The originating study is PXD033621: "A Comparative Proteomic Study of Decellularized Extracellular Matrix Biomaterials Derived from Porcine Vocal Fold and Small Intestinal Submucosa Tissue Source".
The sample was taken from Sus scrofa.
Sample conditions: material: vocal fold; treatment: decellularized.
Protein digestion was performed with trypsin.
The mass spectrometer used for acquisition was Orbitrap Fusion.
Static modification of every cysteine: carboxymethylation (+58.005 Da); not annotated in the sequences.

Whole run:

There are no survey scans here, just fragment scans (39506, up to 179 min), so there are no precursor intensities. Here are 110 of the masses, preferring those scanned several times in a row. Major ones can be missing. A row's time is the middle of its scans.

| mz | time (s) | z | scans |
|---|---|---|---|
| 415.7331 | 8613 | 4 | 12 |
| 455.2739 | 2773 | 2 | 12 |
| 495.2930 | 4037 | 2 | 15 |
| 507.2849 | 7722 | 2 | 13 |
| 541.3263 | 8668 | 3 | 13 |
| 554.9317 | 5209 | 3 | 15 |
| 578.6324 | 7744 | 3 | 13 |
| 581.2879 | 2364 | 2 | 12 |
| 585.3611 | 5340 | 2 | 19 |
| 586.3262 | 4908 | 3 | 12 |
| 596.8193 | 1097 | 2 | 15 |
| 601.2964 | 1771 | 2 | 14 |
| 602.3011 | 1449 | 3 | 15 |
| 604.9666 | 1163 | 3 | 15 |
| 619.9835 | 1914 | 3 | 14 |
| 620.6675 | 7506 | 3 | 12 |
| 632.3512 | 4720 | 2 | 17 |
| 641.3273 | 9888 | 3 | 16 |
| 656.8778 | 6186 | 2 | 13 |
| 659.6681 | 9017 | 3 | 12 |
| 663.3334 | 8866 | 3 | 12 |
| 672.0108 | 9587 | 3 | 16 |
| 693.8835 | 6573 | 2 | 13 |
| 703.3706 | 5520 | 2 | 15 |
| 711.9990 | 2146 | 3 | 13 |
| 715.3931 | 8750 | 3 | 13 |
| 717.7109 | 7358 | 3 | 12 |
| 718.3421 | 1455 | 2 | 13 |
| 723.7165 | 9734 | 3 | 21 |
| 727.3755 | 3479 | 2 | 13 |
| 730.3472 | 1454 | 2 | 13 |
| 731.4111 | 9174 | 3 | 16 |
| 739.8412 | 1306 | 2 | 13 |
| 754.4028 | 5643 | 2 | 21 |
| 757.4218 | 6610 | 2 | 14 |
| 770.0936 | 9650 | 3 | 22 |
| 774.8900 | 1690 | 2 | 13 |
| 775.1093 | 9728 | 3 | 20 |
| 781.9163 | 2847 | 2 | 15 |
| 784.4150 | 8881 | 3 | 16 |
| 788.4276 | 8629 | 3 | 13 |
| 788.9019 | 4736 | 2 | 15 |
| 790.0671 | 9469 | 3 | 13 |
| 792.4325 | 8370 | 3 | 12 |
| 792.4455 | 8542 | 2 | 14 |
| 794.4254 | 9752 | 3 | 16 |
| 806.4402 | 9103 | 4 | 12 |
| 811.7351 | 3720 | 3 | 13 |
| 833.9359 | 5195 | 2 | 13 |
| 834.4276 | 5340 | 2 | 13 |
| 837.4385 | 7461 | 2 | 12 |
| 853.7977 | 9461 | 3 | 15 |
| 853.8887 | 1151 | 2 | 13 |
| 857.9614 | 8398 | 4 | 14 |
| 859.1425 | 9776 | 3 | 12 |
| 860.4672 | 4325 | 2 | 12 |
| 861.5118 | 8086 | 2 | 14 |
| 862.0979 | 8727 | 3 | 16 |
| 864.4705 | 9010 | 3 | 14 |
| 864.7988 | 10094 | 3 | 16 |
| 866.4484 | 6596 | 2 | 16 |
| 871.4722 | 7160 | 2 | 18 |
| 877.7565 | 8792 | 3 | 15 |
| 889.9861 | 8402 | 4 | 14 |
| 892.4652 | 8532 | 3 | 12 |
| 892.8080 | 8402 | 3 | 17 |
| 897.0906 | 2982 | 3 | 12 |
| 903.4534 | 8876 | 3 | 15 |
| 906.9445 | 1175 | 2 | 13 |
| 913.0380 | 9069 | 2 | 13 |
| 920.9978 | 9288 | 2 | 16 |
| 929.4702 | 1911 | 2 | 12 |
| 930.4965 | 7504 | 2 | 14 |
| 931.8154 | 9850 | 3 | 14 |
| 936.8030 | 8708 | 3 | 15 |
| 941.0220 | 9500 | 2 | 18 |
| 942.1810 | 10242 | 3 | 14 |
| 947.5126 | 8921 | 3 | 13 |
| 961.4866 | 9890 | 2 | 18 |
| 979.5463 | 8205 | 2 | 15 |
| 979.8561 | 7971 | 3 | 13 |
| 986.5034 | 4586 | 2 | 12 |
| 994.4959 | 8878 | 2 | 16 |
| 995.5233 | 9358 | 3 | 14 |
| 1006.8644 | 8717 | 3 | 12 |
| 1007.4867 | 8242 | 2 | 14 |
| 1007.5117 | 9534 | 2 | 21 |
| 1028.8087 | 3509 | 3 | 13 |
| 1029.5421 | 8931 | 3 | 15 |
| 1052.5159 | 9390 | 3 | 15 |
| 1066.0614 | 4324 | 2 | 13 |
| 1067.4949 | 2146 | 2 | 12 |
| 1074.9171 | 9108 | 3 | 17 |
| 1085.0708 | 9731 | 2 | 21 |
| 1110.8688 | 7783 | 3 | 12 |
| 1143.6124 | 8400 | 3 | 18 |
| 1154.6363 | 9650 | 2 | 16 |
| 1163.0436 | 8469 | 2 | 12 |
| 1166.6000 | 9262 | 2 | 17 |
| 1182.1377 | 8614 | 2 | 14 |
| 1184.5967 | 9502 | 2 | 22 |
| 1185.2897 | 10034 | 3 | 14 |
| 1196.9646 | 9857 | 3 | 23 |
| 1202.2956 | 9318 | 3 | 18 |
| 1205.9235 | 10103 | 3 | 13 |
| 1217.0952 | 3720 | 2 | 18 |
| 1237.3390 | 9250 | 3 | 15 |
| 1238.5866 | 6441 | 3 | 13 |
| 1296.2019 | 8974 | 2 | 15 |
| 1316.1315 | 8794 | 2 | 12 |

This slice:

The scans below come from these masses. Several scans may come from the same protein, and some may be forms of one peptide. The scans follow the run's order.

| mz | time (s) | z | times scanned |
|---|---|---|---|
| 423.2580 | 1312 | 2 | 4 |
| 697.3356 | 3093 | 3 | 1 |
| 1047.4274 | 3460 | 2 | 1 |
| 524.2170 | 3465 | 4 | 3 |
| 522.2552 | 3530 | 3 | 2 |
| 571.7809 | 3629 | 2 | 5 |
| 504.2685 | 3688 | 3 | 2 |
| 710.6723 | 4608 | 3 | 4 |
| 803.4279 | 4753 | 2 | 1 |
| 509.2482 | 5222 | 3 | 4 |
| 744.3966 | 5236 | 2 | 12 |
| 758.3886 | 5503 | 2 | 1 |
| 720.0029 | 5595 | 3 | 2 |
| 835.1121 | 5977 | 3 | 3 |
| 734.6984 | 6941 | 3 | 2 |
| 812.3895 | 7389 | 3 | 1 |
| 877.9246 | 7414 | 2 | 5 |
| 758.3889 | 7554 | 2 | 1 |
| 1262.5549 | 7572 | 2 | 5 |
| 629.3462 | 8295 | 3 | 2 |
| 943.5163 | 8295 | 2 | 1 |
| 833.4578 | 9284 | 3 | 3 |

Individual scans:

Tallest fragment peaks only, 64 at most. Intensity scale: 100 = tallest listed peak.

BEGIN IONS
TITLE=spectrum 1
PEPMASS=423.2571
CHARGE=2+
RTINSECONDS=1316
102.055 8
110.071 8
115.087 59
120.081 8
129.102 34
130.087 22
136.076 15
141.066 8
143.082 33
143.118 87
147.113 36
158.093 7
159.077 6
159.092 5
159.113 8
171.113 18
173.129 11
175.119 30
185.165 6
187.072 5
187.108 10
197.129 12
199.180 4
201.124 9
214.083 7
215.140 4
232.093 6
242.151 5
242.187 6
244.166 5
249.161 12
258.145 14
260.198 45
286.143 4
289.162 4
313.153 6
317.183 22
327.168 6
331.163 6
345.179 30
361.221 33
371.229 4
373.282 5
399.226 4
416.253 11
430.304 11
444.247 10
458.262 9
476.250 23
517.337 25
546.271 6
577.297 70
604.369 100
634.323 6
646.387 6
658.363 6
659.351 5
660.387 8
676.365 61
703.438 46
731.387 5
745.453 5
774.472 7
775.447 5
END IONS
Annotated peaks: 147.113 [y1 +K], 260.198 [y2 +I], 373.282 [y3 +I], 430.304 [y4 +G], 517.337 [y5 +S], 604.369 [y6 +S], 703.438 [y7 +V], 774.472 [y8 +A], 143.082 [b2 +AA], 242.151 [b3 +V], 129.102 [y1-H2O], 130.087 [y1-NH3], 242.187 [y2-H2O], 115.087 [a2], 214.083 [internal-SSG-H2O], 232.093 [internal-SSG], 258.145 [internal-AVS], 331.163 [internal-VSSG], 345.179 [internal-AVSS], 371.229 [internal-SGII]
Likeliest peptide: AAVSSGIIK
How sure: 99%

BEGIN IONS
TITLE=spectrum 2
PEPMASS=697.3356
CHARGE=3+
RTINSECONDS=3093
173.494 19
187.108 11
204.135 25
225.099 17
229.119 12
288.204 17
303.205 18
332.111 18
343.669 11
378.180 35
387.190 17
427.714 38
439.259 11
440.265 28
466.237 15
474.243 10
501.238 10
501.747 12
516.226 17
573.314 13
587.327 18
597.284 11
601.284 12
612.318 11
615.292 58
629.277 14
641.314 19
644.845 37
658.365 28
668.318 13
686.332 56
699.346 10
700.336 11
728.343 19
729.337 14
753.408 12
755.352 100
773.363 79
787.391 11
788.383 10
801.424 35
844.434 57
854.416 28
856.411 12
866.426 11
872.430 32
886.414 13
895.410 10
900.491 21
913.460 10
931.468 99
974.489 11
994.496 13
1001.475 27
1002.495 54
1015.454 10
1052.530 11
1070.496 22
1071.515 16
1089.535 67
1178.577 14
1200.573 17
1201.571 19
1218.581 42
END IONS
Annotated peaks: 204.135 [y2 +GK], 303.205 [y3 +V], 440.265 [y4 +H], 587.327 [y5 +F], 658.365 [y6 +A], 844.434 [y8 +GE], 931.468 [y9 +S], 466.237 [y9++], 1002.495 [y10 +A], 501.747 [y10++], 1089.535 [y11 +S], 1218.581 [y12 +E], 225.099 [b2 +HS], 516.226 [b5 +FSG], 615.292 [b6 +V], 686.332 [b7 +A], 343.669 [b7++], 773.363 [b8 +S], 872.430 [b9 +V], 1001.475 [b10 +E], 501.238 [b10++], 187.108 [y2-NH3], 913.460 [y9-H2O], 1071.515 [y11-H2O], 1200.573 [y12-H2O], 1201.571 [y12-NH3], 601.284 [y12-NH3++], 597.284 [b6-H2O], 668.318 [b7-H2O], 755.352 [b8-H2O], 378.180 [b8-H2O++], 854.416 [b9-H2O], 427.714 [b9-H2O++], 1070.496 [b11-H2O], 229.119 [internal-VE], 387.190 [internal-ASVE]
Likeliest peptide: HSFSGVASVESASGEAFHVGK
How sure: 99%

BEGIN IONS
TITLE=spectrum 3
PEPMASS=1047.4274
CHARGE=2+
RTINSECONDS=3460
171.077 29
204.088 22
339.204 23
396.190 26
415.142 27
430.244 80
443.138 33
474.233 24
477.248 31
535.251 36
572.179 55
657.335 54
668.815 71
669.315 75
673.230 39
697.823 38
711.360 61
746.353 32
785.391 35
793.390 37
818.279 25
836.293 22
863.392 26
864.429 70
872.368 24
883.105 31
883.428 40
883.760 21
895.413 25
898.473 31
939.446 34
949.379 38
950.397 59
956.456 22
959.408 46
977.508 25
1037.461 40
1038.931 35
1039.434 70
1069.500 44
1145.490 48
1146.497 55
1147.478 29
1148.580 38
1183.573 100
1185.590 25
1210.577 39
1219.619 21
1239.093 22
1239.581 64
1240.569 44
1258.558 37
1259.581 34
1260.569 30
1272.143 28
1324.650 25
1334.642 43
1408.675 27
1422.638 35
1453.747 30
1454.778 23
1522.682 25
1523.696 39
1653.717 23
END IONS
Annotated peaks: 477.248 [y4], 711.360 [y6 +PH], 872.368 [y7 +C], 959.408 [y8 +S], 1145.490 [y9 +W], 1522.682 [y12 +TYL], 443.138 [b4], 572.179 [b5 +E], 673.230 [b6 +T], 836.293 [b7 +Y], 949.379 [b8 +L], 1240.569 [y10-H2O], 818.279 [b7-H2O], 415.142 [a4], 1038.931 [prec-NH3++], 1039.434 [prec-NH3++ isotope], 1146.497 [y9 isotope], 1523.696 [y12 isotope]
Likeliest peptide: CSGHETYLWSCPHSGWK
How sure: 99%

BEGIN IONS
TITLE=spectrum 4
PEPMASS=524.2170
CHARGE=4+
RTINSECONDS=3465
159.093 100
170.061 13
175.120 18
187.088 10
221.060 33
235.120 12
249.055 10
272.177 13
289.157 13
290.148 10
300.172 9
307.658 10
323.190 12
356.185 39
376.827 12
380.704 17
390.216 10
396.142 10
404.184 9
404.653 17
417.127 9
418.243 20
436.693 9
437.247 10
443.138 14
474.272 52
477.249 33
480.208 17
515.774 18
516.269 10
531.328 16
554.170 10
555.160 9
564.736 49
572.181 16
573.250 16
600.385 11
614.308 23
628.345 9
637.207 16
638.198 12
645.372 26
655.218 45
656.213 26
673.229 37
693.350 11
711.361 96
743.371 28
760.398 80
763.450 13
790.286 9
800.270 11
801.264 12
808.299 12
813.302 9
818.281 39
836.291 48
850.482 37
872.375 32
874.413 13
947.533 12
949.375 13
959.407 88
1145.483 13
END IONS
Same neutral mass as scan 3, in a different charge state and at about the same time. Shared peaks include that scan's b6, b7, b8, y4, y6, y7, y8 and y9.
Annotated peaks: 390.216 [y3 +GWK], 477.249 [y4 +S], 614.308 [y5 +H], 307.658 [y5++], 711.361 [y6 +P], 356.185 [y6++], 872.375 [y7 +C], 436.693 [y7++], 959.407 [y8 +S], 480.208 [y8++], 1145.483 [y9 +W], 573.250 [y9++], 249.055 [b2 +CS], 443.138 [b4 +GH], 572.181 [b5 +E], 673.229 [b6 +T], 836.291 [b7 +Y], 949.375 [b8 +L], 693.350 [y6-H2O], 564.736 [y9-NH3++], 554.170 [b5-H2O], 655.218 [b6-H2O], 818.281 [b7-H2O], 221.060 [a2], 808.299 [a7], 235.120 [internal-PH], 272.177 [internal-LW-CO], 300.172 [internal-LW], 159.093 [imm(W)]
Likeliest peptide: CSGHETYLWSCPHSGWK
How sure: 99%
Looks chimeric with: VPSYQALLR (2+, m/z 523.80): 175.120 [y1], 600.385 [y5], 763.450 [y6], 850.482 [y7], 947.533 [y8]

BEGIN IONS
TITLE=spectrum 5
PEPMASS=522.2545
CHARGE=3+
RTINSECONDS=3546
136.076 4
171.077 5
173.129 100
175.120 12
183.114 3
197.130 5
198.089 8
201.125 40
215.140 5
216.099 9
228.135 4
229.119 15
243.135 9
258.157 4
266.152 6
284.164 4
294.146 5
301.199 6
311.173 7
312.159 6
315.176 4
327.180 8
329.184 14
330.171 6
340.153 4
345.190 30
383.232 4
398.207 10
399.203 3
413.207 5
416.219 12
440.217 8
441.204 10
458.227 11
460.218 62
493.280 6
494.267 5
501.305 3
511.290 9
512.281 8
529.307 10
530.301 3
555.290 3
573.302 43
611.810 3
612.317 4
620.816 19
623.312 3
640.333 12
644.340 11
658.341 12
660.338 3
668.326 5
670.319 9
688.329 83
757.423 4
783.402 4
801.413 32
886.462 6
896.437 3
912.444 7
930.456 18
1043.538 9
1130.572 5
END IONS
Annotated peaks: none
Likeliest peptide: no peptide assigned

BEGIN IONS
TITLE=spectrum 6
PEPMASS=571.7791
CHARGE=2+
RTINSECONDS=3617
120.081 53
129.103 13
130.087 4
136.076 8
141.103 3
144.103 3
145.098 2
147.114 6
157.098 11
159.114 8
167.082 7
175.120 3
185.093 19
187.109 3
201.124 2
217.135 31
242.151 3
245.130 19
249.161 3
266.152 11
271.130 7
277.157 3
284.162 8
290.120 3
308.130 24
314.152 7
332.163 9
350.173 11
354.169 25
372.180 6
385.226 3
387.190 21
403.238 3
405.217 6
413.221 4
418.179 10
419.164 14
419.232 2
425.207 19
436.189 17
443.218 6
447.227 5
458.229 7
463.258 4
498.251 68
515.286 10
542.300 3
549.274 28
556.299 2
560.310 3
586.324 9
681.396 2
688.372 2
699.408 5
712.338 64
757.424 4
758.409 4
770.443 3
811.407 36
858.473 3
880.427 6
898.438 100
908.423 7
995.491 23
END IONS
Annotated peaks: 147.114 [y1 +K], 308.130 [y2 +C], 436.189 [y3 +Q], 549.274 [y4 +L], 712.338 [y5 +Y], 811.407 [y6 +V], 898.438 [y7 +S], 995.491 [y8 +P], 498.251 [y8++], 245.130 [b2 +FP], 332.163 [b3 +S], 129.103 [y1-H2O], 130.087 [y1-NH3], 290.120 [y2-H2O], 418.179 [y3-H2O], 419.164 [y3-NH3], 880.427 [y7-H2O], 314.152 [b3-H2O], 413.221 [b4-H2O], 217.135 [a2], 157.098 [internal-PS-CO], 159.114 [internal-SV-CO], 167.082 [internal-PS-H2O], 185.093 [internal-PS], 187.109 [internal-SV], 242.151 [internal-LQ], 249.161 [internal-YL-CO], 266.152 [internal-PSV-H2O], 277.157 [internal-YL], 284.162 [internal-PSV], 350.173 [internal-SVY], 405.217 [internal-YLQ], 447.227 [internal-PSVY], 463.258 [internal-SVYL], 560.310 [internal-PSVYL], 688.372 [internal-PSVYLQ], 120.081 [imm(F)], 136.076 [imm(Y)]
Likeliest peptide: FPSVYLQCK
How sure: 99%

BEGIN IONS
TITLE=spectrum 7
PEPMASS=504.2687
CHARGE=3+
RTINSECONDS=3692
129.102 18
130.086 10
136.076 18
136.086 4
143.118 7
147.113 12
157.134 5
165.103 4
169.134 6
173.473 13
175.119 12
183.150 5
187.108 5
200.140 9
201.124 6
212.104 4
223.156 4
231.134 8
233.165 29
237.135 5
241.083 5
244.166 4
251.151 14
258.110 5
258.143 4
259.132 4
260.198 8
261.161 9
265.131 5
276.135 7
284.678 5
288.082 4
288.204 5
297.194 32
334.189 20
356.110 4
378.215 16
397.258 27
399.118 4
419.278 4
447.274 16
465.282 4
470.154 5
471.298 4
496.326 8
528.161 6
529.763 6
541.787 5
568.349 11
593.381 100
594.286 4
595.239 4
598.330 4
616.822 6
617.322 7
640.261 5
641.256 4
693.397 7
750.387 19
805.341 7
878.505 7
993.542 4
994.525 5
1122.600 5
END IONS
Annotated peaks: 147.113 [y1 +K], 260.198 [y2 +L], 397.258 [y3 +H], 496.326 [y4 +V], 593.381 [y5 +P], 297.194 [y5++], 878.505 [y8 +N(deam)GI], 993.542 [y9 +D], 261.161 [b2 +LF], 805.341 [b7], 129.102 [y1-H2O], 130.086 [y1-NH3], 616.822 [y11-H2O++], 233.165 [a2], 223.156 [internal-HL-CO], 237.135 [internal-VH], 251.151 [internal-HL], 258.110 [internal-QE], 276.135 [internal-FQ], 288.082 [internal-DN(deam)G], 334.189 [internal-PVH], 447.274 [internal-IPVH], 617.322 [y11-H2O++ isotope]
Likeliest peptide: LFQEDN(deam)GIPVHLK
How sure: 95%

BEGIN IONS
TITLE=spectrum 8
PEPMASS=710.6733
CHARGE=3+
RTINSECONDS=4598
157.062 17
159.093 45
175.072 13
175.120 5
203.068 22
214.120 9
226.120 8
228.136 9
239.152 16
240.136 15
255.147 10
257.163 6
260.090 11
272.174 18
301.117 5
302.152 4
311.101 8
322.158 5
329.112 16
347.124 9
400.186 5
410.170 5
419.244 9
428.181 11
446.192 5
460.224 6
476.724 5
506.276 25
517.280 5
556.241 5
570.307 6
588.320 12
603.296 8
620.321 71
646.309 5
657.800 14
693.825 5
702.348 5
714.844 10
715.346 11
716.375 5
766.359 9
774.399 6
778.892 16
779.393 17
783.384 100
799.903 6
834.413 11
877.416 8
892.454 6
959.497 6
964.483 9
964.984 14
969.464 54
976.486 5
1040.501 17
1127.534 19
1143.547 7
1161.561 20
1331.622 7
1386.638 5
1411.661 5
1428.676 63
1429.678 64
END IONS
Annotated peaks: 175.120 [y1 +R], 272.174 [y2 +P], 419.244 [y3 +F], 506.276 [y4 +S], 620.321 [y5 +N], 783.384 [y6 +Y], 969.464 [y7 +W], 1040.501 [y8 +A], 1127.534 [y9 +S], 1331.622 [y11 +GF], 1428.676 [y12 +P], 714.844 [y12++], 778.892 [y13++ +K], 892.454 [y15++ +VQ], 964.483 [y17++ +GS], 203.068 [b2 +SD], 260.090 [b3 +G], 347.124 [b4 +S], 446.192 [b5 +V], 702.348 [b7 +QK], 1161.561 [b12], 255.147 [y2-NH3], 603.296 [y5-NH3], 302.152 [y5-NH3++], 766.359 [y6-NH3], 476.724 [y7-NH3++], 657.800 [y11-NH3++], 1411.661 [y12-NH3], 834.413 [y14-NH3++], 329.112 [b4-H2O], 428.181 [b5-H2O], 556.241 [b6-H2O], 1143.547 [b12-H2O], 175.072 [a2], 228.136 [internal-VQ], 257.163 [internal-QK], 460.224 [internal-PGFSA], 159.093 [imm(W)], 715.346 [y12++ isotope], 779.393 [y13++ isotope], 964.984 [y17++ isotope], 1429.678 [y12 isotope]
Likeliest peptide: SDGSVQKPGFSAWYNSFPR
How sure: 99%

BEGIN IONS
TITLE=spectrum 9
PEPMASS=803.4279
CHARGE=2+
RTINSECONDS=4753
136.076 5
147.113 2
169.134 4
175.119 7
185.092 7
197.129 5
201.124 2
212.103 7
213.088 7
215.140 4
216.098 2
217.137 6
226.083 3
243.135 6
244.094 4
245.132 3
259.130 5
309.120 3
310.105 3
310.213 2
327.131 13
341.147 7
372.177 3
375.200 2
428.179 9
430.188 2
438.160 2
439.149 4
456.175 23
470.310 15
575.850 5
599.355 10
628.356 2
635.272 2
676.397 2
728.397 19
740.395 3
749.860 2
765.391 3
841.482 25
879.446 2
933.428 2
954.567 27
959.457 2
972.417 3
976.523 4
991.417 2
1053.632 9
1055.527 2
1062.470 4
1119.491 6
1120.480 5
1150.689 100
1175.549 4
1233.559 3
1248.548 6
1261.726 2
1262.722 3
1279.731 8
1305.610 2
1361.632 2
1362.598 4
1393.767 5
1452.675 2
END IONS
Annotated peaks: 175.119 [y1 +R], 470.310 [y4 +PVV], 599.355 [y5 +E], 728.397 [y6 +E], 841.482 [y7 +L], 954.567 [y8 +L], 1053.632 [y9 +V], 1150.689 [y10 +P], 575.850 [y10++], 1279.731 [y11 +E], 1393.767 [y12 +N], 213.088 [b2 +DP], 327.131 [b3 +N], 456.175 [b4 +E], 1261.726 [y11-H2O], 309.120 [b3-H2O], 310.105 [b3-NH3], 438.160 [b4-H2O], 439.149 [b4-NH3], 635.272 [b6-NH3], 185.092 [a2], 428.179 [a4], 169.134 [internal-PV-CO], 197.129 [internal-PV], 212.103 [internal-PN], 215.140 [internal-LE-CO], 216.098 [internal-NE-CO], 226.083 [internal-NE-H2O], 243.135 [internal-LE], 244.094 [internal-NE], 310.213 [internal-PVL], 341.147 [internal-PNE], 372.177 [internal-LEE], 1262.722 [y11-H2O isotope]
Likeliest peptide: DPNEPVLLEEPVVR
How sure: 99%

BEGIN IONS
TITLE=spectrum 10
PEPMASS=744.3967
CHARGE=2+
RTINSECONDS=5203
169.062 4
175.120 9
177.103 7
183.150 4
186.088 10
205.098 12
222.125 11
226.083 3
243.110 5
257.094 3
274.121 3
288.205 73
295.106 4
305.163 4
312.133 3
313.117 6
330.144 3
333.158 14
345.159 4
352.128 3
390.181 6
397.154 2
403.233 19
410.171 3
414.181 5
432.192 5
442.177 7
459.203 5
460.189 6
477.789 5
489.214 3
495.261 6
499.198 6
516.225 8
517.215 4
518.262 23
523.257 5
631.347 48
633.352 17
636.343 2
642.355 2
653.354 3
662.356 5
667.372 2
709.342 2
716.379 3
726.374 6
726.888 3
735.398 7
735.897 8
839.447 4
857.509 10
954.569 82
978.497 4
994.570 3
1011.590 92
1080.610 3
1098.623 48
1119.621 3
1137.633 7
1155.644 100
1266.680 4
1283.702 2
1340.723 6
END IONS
Annotated peaks: 175.120 [y1 +R], 288.205 [y2 +L], 403.233 [y3 +D], 518.262 [y4 +D], 631.347 [y5 +L], 857.509 [y7 +IL], 954.569 [y8 +P], 477.789 [y8++], 1011.590 [y9 +G], 1098.623 [y10 +S], 1155.644 [y11 +G], 1283.702 [y12 +Q], 642.355 [y12++], 1340.723 [y13 +G], 205.098 [b2 +FG], 333.158 [b3 +Q], 390.181 [b4 +G], 994.570 [y9-NH3], 1080.610 [y10-H2O], 1137.633 [y11-H2O], 1266.680 [y12-NH3], 633.352 [y12-H2O++], 662.356 [y13-NH3++], 459.203 [b5-H2O], 460.189 [b5-NH3], 516.225 [b6-H2O], 839.447 [b9-H2O], 177.103 [a2], 305.163 [a3], 735.398 [prec-H2O++], 186.088 [internal-GQ], 243.110 [internal-GQG], 330.144 [internal-GQGS], 667.372 [internal-PILLDD], 735.897 [prec-H2O++ isotope]
Likeliest peptide: FGQGSGPILLDDLR
How sure: 99%

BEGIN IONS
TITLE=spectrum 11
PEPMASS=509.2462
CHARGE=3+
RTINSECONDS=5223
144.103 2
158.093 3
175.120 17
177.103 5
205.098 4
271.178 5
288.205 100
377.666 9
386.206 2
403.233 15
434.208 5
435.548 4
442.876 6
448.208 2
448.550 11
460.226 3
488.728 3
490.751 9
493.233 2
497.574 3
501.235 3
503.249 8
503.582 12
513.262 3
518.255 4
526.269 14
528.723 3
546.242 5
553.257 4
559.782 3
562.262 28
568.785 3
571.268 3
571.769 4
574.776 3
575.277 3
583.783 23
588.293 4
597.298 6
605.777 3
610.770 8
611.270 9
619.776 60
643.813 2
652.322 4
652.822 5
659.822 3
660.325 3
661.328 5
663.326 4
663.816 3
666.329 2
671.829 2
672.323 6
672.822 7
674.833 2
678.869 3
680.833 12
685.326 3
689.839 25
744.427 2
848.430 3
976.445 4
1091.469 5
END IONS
Annotated peaks: none
Likeliest peptide: unassigned

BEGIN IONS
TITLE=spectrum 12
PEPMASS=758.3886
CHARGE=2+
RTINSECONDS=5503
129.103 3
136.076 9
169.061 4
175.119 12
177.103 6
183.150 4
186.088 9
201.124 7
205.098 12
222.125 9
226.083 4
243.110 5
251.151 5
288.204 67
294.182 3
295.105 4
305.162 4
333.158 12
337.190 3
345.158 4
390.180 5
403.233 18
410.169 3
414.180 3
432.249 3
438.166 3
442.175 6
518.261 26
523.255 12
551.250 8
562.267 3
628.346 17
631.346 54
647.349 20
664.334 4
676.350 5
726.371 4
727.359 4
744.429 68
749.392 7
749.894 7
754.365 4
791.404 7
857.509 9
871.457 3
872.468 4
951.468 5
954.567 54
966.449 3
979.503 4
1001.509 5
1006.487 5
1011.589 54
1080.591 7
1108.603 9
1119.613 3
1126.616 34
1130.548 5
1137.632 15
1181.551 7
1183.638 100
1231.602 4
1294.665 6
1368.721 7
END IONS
Relative to scan 10, this peptide measures about 27.98 Da heavier. The peaks in common include scan 10's y1, y2, y3, y4, y5, y7, y8 and y9. Shifted by that mass: that scan's y10 to 1126.616, y11 to 1183.638, y13 to 1368.721.
Annotated peaks: 175.119 [y1 +R], 288.204 [y2 +L], 403.233 [y3 +D], 518.261 [y4 +D], 631.346 [y5 +L], 744.429 [y6 +L], 857.509 [y7 +I], 954.567 [y8 +P], 1011.589 [y9 +G], 1126.616 [y10 +S(fo)], 1183.638 [y11 +G], 1368.721 [y13 +GQ], 205.098 [b2 +FG], 333.158 [b3 +Q], 390.180 [b4 +G], 1108.603 [y10-H2O], 1294.665 [y12-NH3], 647.349 [y12-H2O++], 676.350 [y13-NH3++], 177.103 [a2], 305.162 [a3], 749.392 [prec-H2O++], 186.088 [internal-GQ], 243.110 [internal-GQG], 749.894 [prec-H2O++ isotope]
Likeliest peptide: FGQGS(fo)GPILLDDLR
How sure: 90%

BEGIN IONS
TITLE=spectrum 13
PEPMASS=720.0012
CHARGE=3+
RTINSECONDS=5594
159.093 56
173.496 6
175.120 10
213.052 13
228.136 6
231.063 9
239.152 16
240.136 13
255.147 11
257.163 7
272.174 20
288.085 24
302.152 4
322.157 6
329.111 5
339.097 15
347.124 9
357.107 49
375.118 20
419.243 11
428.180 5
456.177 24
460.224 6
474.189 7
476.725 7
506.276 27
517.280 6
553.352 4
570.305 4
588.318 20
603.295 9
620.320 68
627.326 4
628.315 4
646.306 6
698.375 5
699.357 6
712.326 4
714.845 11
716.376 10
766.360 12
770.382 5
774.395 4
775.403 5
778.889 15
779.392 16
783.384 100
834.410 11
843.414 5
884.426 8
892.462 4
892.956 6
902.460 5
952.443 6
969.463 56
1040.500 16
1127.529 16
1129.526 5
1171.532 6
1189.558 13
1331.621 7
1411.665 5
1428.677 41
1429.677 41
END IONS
Against scan 8, the neutral mass is about 27.98 Da heavier. The peaks in common include scan 8's y7, y8, y9, y11, y12, y12++, y13++ and y15++. Shifted by that mass: that scan's b4 to 375.118, b12 to 1189.558.
Annotated peaks: 175.120 [y1 +R], 272.174 [y2 +P], 419.243 [y3 +F], 506.276 [y4 +S], 620.320 [y5 +N], 783.384 [y6 +Y], 969.463 [y7 +W], 1040.500 [y8 +A], 1127.529 [y9 +S], 1331.621 [y11 +GF], 1428.677 [y12 +P], 714.845 [y12++], 778.889 [y13++ +K], 892.462 [y15++ +VQ], 231.063 [b2 +(fo)-SD], 288.085 [b3 +G], 375.118 [b4 +S], 474.189 [b5 +V], 1189.558 [b12], 255.147 [y2-NH3], 603.295 [y5-NH3], 302.152 [y5-NH3++], 766.360 [y6-NH3], 952.443 [y7-NH3], 476.725 [y7-NH3++], 1411.665 [y12-NH3], 770.382 [y13-NH3++], 834.410 [y14-NH3++], 213.052 [b2-H2O], 357.107 [b4-H2O], 456.177 [b5-H2O], 712.326 [b7-H2O], 347.124 [a4], 228.136 [internal-VQ], 257.163 [internal-QK], 460.224 [internal-PGFSA], 646.306 [internal-PGFSAW], 159.093 [imm(W)], 779.392 [y13++ isotope], 892.956 [y15++ isotope], 1429.677 [y12 isotope]
Likeliest peptide: (fo)-SDGSVQKPGFSAWYNSFPR
How sure: 85%

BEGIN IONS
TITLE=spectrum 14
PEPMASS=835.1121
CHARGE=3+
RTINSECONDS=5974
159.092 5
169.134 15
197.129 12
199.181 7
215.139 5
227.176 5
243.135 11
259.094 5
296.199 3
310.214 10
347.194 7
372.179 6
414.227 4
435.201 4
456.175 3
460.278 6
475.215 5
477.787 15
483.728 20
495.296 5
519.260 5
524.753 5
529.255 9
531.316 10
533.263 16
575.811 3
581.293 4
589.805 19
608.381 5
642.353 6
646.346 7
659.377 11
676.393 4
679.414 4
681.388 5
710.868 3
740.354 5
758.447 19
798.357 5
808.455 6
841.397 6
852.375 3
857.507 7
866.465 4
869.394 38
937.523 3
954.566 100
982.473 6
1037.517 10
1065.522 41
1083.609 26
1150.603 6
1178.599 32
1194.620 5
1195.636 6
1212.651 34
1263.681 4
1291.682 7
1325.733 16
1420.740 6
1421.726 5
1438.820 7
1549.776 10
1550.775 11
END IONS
Annotated peaks: 347.194 [y3 +AEK], 460.278 [y4 +L], 531.316 [y5 +A], 659.377 [y6 +Q], 758.447 [y7 +V], 857.507 [y8 +V], 954.566 [y9 +P], 477.787 [y9++], 1083.609 [y10 +E], 1212.651 [y11 +E], 1325.733 [y12 +L], 1438.820 [y13 +L], 414.227 [b3 +AWR], 529.255 [b4 +D], 740.354 [b6 +PN], 869.394 [b7 +E], 435.201 [b7++], 483.728 [b8++ +P], 1065.522 [b9 +V], 533.263 [b9++], 1178.599 [b10 +L], 589.805 [b10++], 1291.682 [b11 +L], 646.346 [b11++], 1420.740 [b12 +E], 710.868 [b12++], 1549.776 [b13 +E], 642.353 [y6-NH3], 1195.636 [y11-NH3], 852.375 [b7-NH3], 475.215 [b8-NH3++], 524.753 [b9-NH3++], 581.293 [b10-NH3++], 841.397 [a7], 1037.517 [a9], 1150.603 [a10], 169.134 [internal-PV-CO], 197.129 [internal-PV], 199.181 [internal-LL-CO], 215.139 [internal-LE-CO], 227.176 [internal-LL], 243.135 [internal-LE], 259.094 [internal-EE], 296.199 [internal-PVV], 310.214 [internal-PVL], 372.179 [internal-LEE], 456.175 [internal-DPNE], 495.296 [internal-PVVQA], 608.381 [internal-PVVQAL], 681.388 [internal-PVLLEE], 159.092 [imm(W)], 1550.775 [b13 isotope]
Likeliest peptide: AWRDPNEPVLLEEPVVQALAEK
How sure: 99%

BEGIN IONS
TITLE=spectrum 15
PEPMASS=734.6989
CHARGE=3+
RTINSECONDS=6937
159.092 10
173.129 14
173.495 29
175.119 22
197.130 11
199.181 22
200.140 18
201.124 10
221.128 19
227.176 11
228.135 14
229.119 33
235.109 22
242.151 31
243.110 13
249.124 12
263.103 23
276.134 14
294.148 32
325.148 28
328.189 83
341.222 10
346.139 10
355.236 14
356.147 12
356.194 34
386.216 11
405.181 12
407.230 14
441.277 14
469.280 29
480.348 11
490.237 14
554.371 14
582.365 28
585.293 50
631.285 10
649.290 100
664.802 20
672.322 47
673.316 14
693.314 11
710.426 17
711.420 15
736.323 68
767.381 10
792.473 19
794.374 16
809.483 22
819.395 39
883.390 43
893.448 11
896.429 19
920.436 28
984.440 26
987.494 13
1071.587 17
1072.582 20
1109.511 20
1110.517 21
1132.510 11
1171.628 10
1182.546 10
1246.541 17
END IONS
Annotated peaks: 294.148 [y2 +M(ox)K], 649.290 [y5 +PEE], 325.148 [y5++], 736.323 [y6 +S], 883.390 [y7 +F], 984.440 [y8 +T], 1246.541 [y10 +DF], 227.176 [b2 +IL], 355.236 [b3 +Q], 469.280 [b4 +N], 582.365 [b5 +I], 710.426 [b6 +Q], 809.483 [b7 +V], 1071.587 [b9 +FD], 405.181 [y3-H2O], 585.293 [y5-CH4SO], 631.285 [y5-H2O], 672.322 [y6-CH4SO], 819.395 [y7-CH4SO], 920.436 [y8-CH4SO], 792.473 [b7-NH3], 199.181 [a2], 554.371 [a5], 341.222 [internal-IQV], 356.147 [internal-PEE], 356.194 [internal-LQN], 1072.582 [b9 isotope]
Likeliest peptide: ILQNIQVFDFTFSPEEM(ox)K
How sure: 99%

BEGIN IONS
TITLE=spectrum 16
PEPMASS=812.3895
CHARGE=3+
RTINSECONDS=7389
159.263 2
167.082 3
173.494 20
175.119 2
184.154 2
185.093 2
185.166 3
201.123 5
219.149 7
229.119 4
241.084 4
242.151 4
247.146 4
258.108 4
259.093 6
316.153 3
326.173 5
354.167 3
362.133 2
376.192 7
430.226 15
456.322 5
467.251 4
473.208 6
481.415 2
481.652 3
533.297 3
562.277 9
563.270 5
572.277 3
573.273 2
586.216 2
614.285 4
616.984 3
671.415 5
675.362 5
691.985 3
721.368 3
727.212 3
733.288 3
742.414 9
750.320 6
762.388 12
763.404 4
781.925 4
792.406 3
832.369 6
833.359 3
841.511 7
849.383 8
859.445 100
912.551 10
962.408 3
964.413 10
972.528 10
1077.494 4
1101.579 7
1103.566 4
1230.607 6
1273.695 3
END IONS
Annotated peaks: 175.119 [y1 +R], 562.277 [y4 +WNS], 675.362 [y5 +L], 762.388 [y6 +S], 859.445 [y7 +P], 430.226 [y7++], 972.528 [y8 +L], 1101.579 [y9 +E], 1230.607 [y10 +E], 247.146 [b2 +VF], 376.192 [b3 +E], 750.320 [b6 +EMN], 849.383 [b7 +V], 964.413 [b8 +D], 1077.494 [b9 +L], 733.288 [b6-NH3], 832.369 [b7-NH3], 219.149 [a2], 167.082 [internal-PS-H2O], 185.093 [internal-PS], 201.123 [internal-SL], 229.119 [internal-DL], 241.084 [internal-EE-H2O], 242.151 [internal-LQ], 258.108 [internal-QE], 259.093 [internal-EE]
Likeliest peptide: VFEEMNVDLQEELPSLWNSR
How sure: 99%

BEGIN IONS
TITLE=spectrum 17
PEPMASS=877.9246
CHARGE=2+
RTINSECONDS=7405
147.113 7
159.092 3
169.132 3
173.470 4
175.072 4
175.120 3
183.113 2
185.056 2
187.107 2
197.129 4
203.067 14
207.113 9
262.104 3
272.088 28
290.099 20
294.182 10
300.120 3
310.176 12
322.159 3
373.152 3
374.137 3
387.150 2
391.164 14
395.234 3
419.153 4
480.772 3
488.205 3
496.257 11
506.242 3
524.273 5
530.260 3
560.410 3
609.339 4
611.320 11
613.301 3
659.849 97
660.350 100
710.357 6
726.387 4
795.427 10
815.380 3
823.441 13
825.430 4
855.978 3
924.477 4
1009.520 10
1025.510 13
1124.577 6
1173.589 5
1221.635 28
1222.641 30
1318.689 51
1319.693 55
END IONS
Annotated peaks: 147.113 [y1 +K], 310.176 [y2 +Y], 496.257 [y3 +W], 609.339 [y4 +L], 795.427 [y5 +W], 924.477 [y6 +E], 1025.510 [y7 +T], 1124.577 [y8 +V], 1221.635 [y9 +P], 611.320 [y9++], 1318.689 [y10 +P], 659.849 [y10++], 203.067 [b2 +SD], 290.099 [b3 +S], 185.056 [b2-H2O], 272.088 [b3-H2O], 419.153 [b4-H2O], 175.072 [a2], 262.104 [a3], 169.132 [internal-PV-CO], 197.129 [internal-PV], 294.182 [internal-PPV], 524.273 [internal-PPVTE], 530.260 [internal-TEWL], 613.301 [internal-PVTEW], 710.357 [internal-PPVTEW], 726.387 [internal-PVTEWL], 159.092 [imm(W)], 660.350 [y10++ isotope], 1222.641 [y9 isotope], 1319.693 [y10 isotope]
Likeliest peptide: SDSFPPVTEWLWYK
How sure: 99%

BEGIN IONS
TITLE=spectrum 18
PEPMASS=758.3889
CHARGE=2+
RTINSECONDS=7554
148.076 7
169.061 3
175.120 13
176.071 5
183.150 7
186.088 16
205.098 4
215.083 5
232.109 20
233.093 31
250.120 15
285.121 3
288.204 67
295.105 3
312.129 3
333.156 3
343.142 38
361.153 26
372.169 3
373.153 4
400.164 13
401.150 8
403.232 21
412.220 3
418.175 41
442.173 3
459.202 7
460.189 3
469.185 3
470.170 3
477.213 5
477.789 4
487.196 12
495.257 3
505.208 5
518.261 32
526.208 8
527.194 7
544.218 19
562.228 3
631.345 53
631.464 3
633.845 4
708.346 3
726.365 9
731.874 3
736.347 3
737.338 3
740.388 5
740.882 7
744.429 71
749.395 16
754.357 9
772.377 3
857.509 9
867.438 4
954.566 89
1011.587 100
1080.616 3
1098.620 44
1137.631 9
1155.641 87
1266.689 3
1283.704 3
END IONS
Same precursor as scan 12, but 34 min later. A modification may sit on another residue here, which would move the fragments between the two sites. Shared peaks include scan 12's y2, y3, y4, y5, y6, y7, y8 and y9.
Annotated peaks: 175.120 [y1 +R], 288.204 [y2 +L], 403.232 [y3 +D], 518.261 [y4 +D], 631.345 [y5 +L], 744.429 [y6 +L], 857.509 [y7 +I], 954.566 [y8 +P], 477.789 [y8++], 1011.587 [y9 +G], 1098.620 [y10 +S], 1155.641 [y11 +G], 1283.704 [y12 +Q], 176.071 [b1 +(fo)-F], 233.093 [b2 +G], 361.153 [b3 +Q], 418.175 [b4 +G], 505.208 [b5 +S], 562.228 [b6 +G], 1080.616 [y10-H2O], 1137.631 [y11-H2O], 633.845 [y12-NH3++], 215.083 [b2-H2O], 343.142 [b3-H2O], 400.164 [b4-H2O], 401.150 [b4-NH3], 487.196 [b5-H2O], 544.218 [b6-H2O], 754.357 [b8-H2O], 867.438 [b9-H2O], 148.076 [a1], 205.098 [a2], 333.156 [a3], 477.213 [a5], 749.395 [prec-H2O++], 186.088 [internal-GQ]
Likeliest peptide: (fo)-FGQGSGPILLDDLR
How sure: 70%

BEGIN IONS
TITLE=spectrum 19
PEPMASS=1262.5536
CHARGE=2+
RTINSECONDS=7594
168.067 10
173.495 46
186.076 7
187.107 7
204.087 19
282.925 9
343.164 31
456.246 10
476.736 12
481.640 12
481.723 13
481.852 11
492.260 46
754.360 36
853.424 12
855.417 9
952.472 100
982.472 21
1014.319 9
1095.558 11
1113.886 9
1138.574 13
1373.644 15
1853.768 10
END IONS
Annotated peaks: 492.260 [y4], 754.360 [y6 +FD], 853.424 [y7 +V], 982.472 [y8 +E], 1095.558 [y9 +I], 1373.644 [y11 +DY], 343.164 [b3 +DVQ], 456.246 [b4 +L], 187.107 [a2]
Likeliest peptide: DVQLESGCNFDYIEVFDGPYR
How sure: 90%

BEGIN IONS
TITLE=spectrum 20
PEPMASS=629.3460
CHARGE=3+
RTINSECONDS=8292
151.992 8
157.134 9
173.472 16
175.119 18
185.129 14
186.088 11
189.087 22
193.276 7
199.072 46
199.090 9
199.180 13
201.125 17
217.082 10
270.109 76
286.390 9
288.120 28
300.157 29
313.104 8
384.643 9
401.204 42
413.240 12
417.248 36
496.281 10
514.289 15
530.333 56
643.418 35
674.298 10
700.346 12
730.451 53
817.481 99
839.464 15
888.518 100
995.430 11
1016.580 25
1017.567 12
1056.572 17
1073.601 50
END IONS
Annotated peaks: 175.119 [y1 +R], 417.248 [y3 +LE], 530.333 [y4 +L], 643.418 [y5 +L], 730.451 [y6 +S], 817.481 [y7 +S], 888.518 [y8 +A], 1016.580 [y9 +Q], 1073.601 [y10 +G], 217.082 [b2 +DT], 288.120 [b3 +A], 401.204 [b4 +L], 514.289 [b5 +L], 700.346 [b7 +AD], 1056.572 [y10-NH3], 199.072 [b2-H2O], 270.109 [b3-H2O], 496.281 [b5-H2O], 189.087 [a2], 157.134 [internal-AL-CO], 185.129 [internal-AL], 186.088 [internal-GQ], 201.125 [internal-SL], 300.157 [internal-LAD], 413.240 [internal-LLAD]
Likeliest peptide: DTALLADLGQASSLLLER
How sure: 99%

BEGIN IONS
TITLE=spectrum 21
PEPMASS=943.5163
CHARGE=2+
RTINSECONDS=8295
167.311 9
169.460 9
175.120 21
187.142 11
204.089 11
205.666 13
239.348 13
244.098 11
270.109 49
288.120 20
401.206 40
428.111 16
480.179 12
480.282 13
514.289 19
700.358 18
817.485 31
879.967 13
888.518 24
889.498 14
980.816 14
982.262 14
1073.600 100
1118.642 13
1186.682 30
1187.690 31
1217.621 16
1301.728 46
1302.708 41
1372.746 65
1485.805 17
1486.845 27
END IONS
Same neutral mass as scan 20, in a different charge state and at about the same time. The peaks in common include that scan's b3, b4, b5, b7, y1, y7, y8 and y10.
Annotated peaks: 175.120 [y1 +R], 817.485 [y7], 888.518 [y8 +A], 1073.600 [y10 +GQ], 1186.682 [y11 +L], 1372.746 [y13 +AD], 288.120 [b3 +DTA], 401.206 [b4 +L], 514.289 [b5 +L], 700.358 [b7 +AD], 270.109 [b3-H2O], 1187.690 [y11 isotope]
Likeliest peptide: DTALLADLGQASSLLLER
How sure: 99%

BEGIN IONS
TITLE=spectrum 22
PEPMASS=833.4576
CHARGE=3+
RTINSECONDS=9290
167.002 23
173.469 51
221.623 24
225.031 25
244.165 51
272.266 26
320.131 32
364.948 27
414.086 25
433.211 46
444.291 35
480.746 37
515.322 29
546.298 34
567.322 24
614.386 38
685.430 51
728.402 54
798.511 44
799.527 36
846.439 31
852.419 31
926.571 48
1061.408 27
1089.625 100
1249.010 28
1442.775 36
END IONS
Annotated peaks: 244.165 [y2 +PK], 515.322 [y5 +ASL], 614.386 [y6 +V], 685.430 [y7 +A], 798.511 [y8 +L], 926.571 [y9 +Q], 1089.625 [y10 +Y], 320.131 [b3 +ATM(ox)], 433.211 [b4 +I], 546.298 [b5 +L], 728.402 [b7-H2O]
Likeliest peptide: ATM(ox)ILTVGGTAYTIYQLAVASLPK
How sure: 90%

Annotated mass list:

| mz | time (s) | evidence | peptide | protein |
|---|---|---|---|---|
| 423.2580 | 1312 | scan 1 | AAVSSGIIK | DMBT1 |
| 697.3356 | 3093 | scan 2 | HSFSGVASVESASGEAFHVGK | AHSG |
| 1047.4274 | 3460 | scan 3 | CSGHETYLWSCPHSGWK | DMBT1 |
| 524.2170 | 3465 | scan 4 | CSGHETYLWSCPHSGWK | DMBT1 |
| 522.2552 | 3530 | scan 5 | unknown | - |
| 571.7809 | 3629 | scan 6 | FPSVYLQCK | DMBT1 |
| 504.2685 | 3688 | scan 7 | LFQEDN(deam)GIPVHLK | COX7A2 |
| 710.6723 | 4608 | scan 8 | SDGSVQKPGFSAWYNSFPR | DMBT1 |
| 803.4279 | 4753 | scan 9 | DPNEPVLLEEPVVR | a variant or close relative of AKR1A1 |
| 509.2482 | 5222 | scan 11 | unknown | - |
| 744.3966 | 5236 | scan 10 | FGQGSGPILLDDLR | DMBT1 |
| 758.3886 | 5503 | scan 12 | FGQGS(fo)GPILLDDLR | DMBT1 |
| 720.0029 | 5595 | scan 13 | (fo)-SDGSVQKPGFSAWYNSFPR | DMBT1 |
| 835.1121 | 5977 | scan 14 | AWRDPNEPVLLEEPVVQALAEK | AKR1A1 |
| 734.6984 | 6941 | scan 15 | ILQNIQVFDFTFSPEEM(ox)K | AKR1A1 |
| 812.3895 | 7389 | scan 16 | VFEEMNVDLQEELPSLWNSR | Myc box-dependent-interacting protein 1 isoform X10 (A0A480SLK3) |
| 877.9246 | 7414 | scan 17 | SDSFPPVTEWLWYK | BSG |
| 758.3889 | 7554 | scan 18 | (fo)-FGQGSGPILLDDLR (uncertain) | DMBT1, if the peptide is right |
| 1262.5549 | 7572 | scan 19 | DVQLESGCNFDYIEVFDGPYR | DMBT1 |
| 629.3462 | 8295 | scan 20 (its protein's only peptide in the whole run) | DTALLADLGQASSLLLER | Methyltransferase-like 26 (A0A481C7E8) (rests on one peptide) |
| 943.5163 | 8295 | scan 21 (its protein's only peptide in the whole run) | DTALLADLGQASSLLLER | Methyltransferase-like 26 (A0A481C7E8) (rests on one peptide) |
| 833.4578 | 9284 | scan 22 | ATM(ox)ILTVGGTAYTIYQLAVASLPK | COX7A2 |

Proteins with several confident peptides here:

- Scans 1, 3, 4, 6, 8, 10, 12, 13 and 19: 6 peptides of Scavenger receptor cysteine-rich domain-containing protein DMBT1 (DMBT1, Q4A3R3). These scans cover residues 153-169, 287-300, 612-630, 796-816, 943-951 and 1090-1098 of its 1204 residues. Scan 18 may belong here too.
- Scans 7 and 22: 2 peptides of Cytochrome c oxidase subunit 7A2, mitochondrial (COX7A2, A0A8D0J6Y5). These scans cover residues 66-78 and 89-112 of its 115 residues.
- Scans 9, 14 and 15: 3 peptides of Aldo-keto reductase family 1 member A1 (AKR1A1, P50578) or of its close relatives.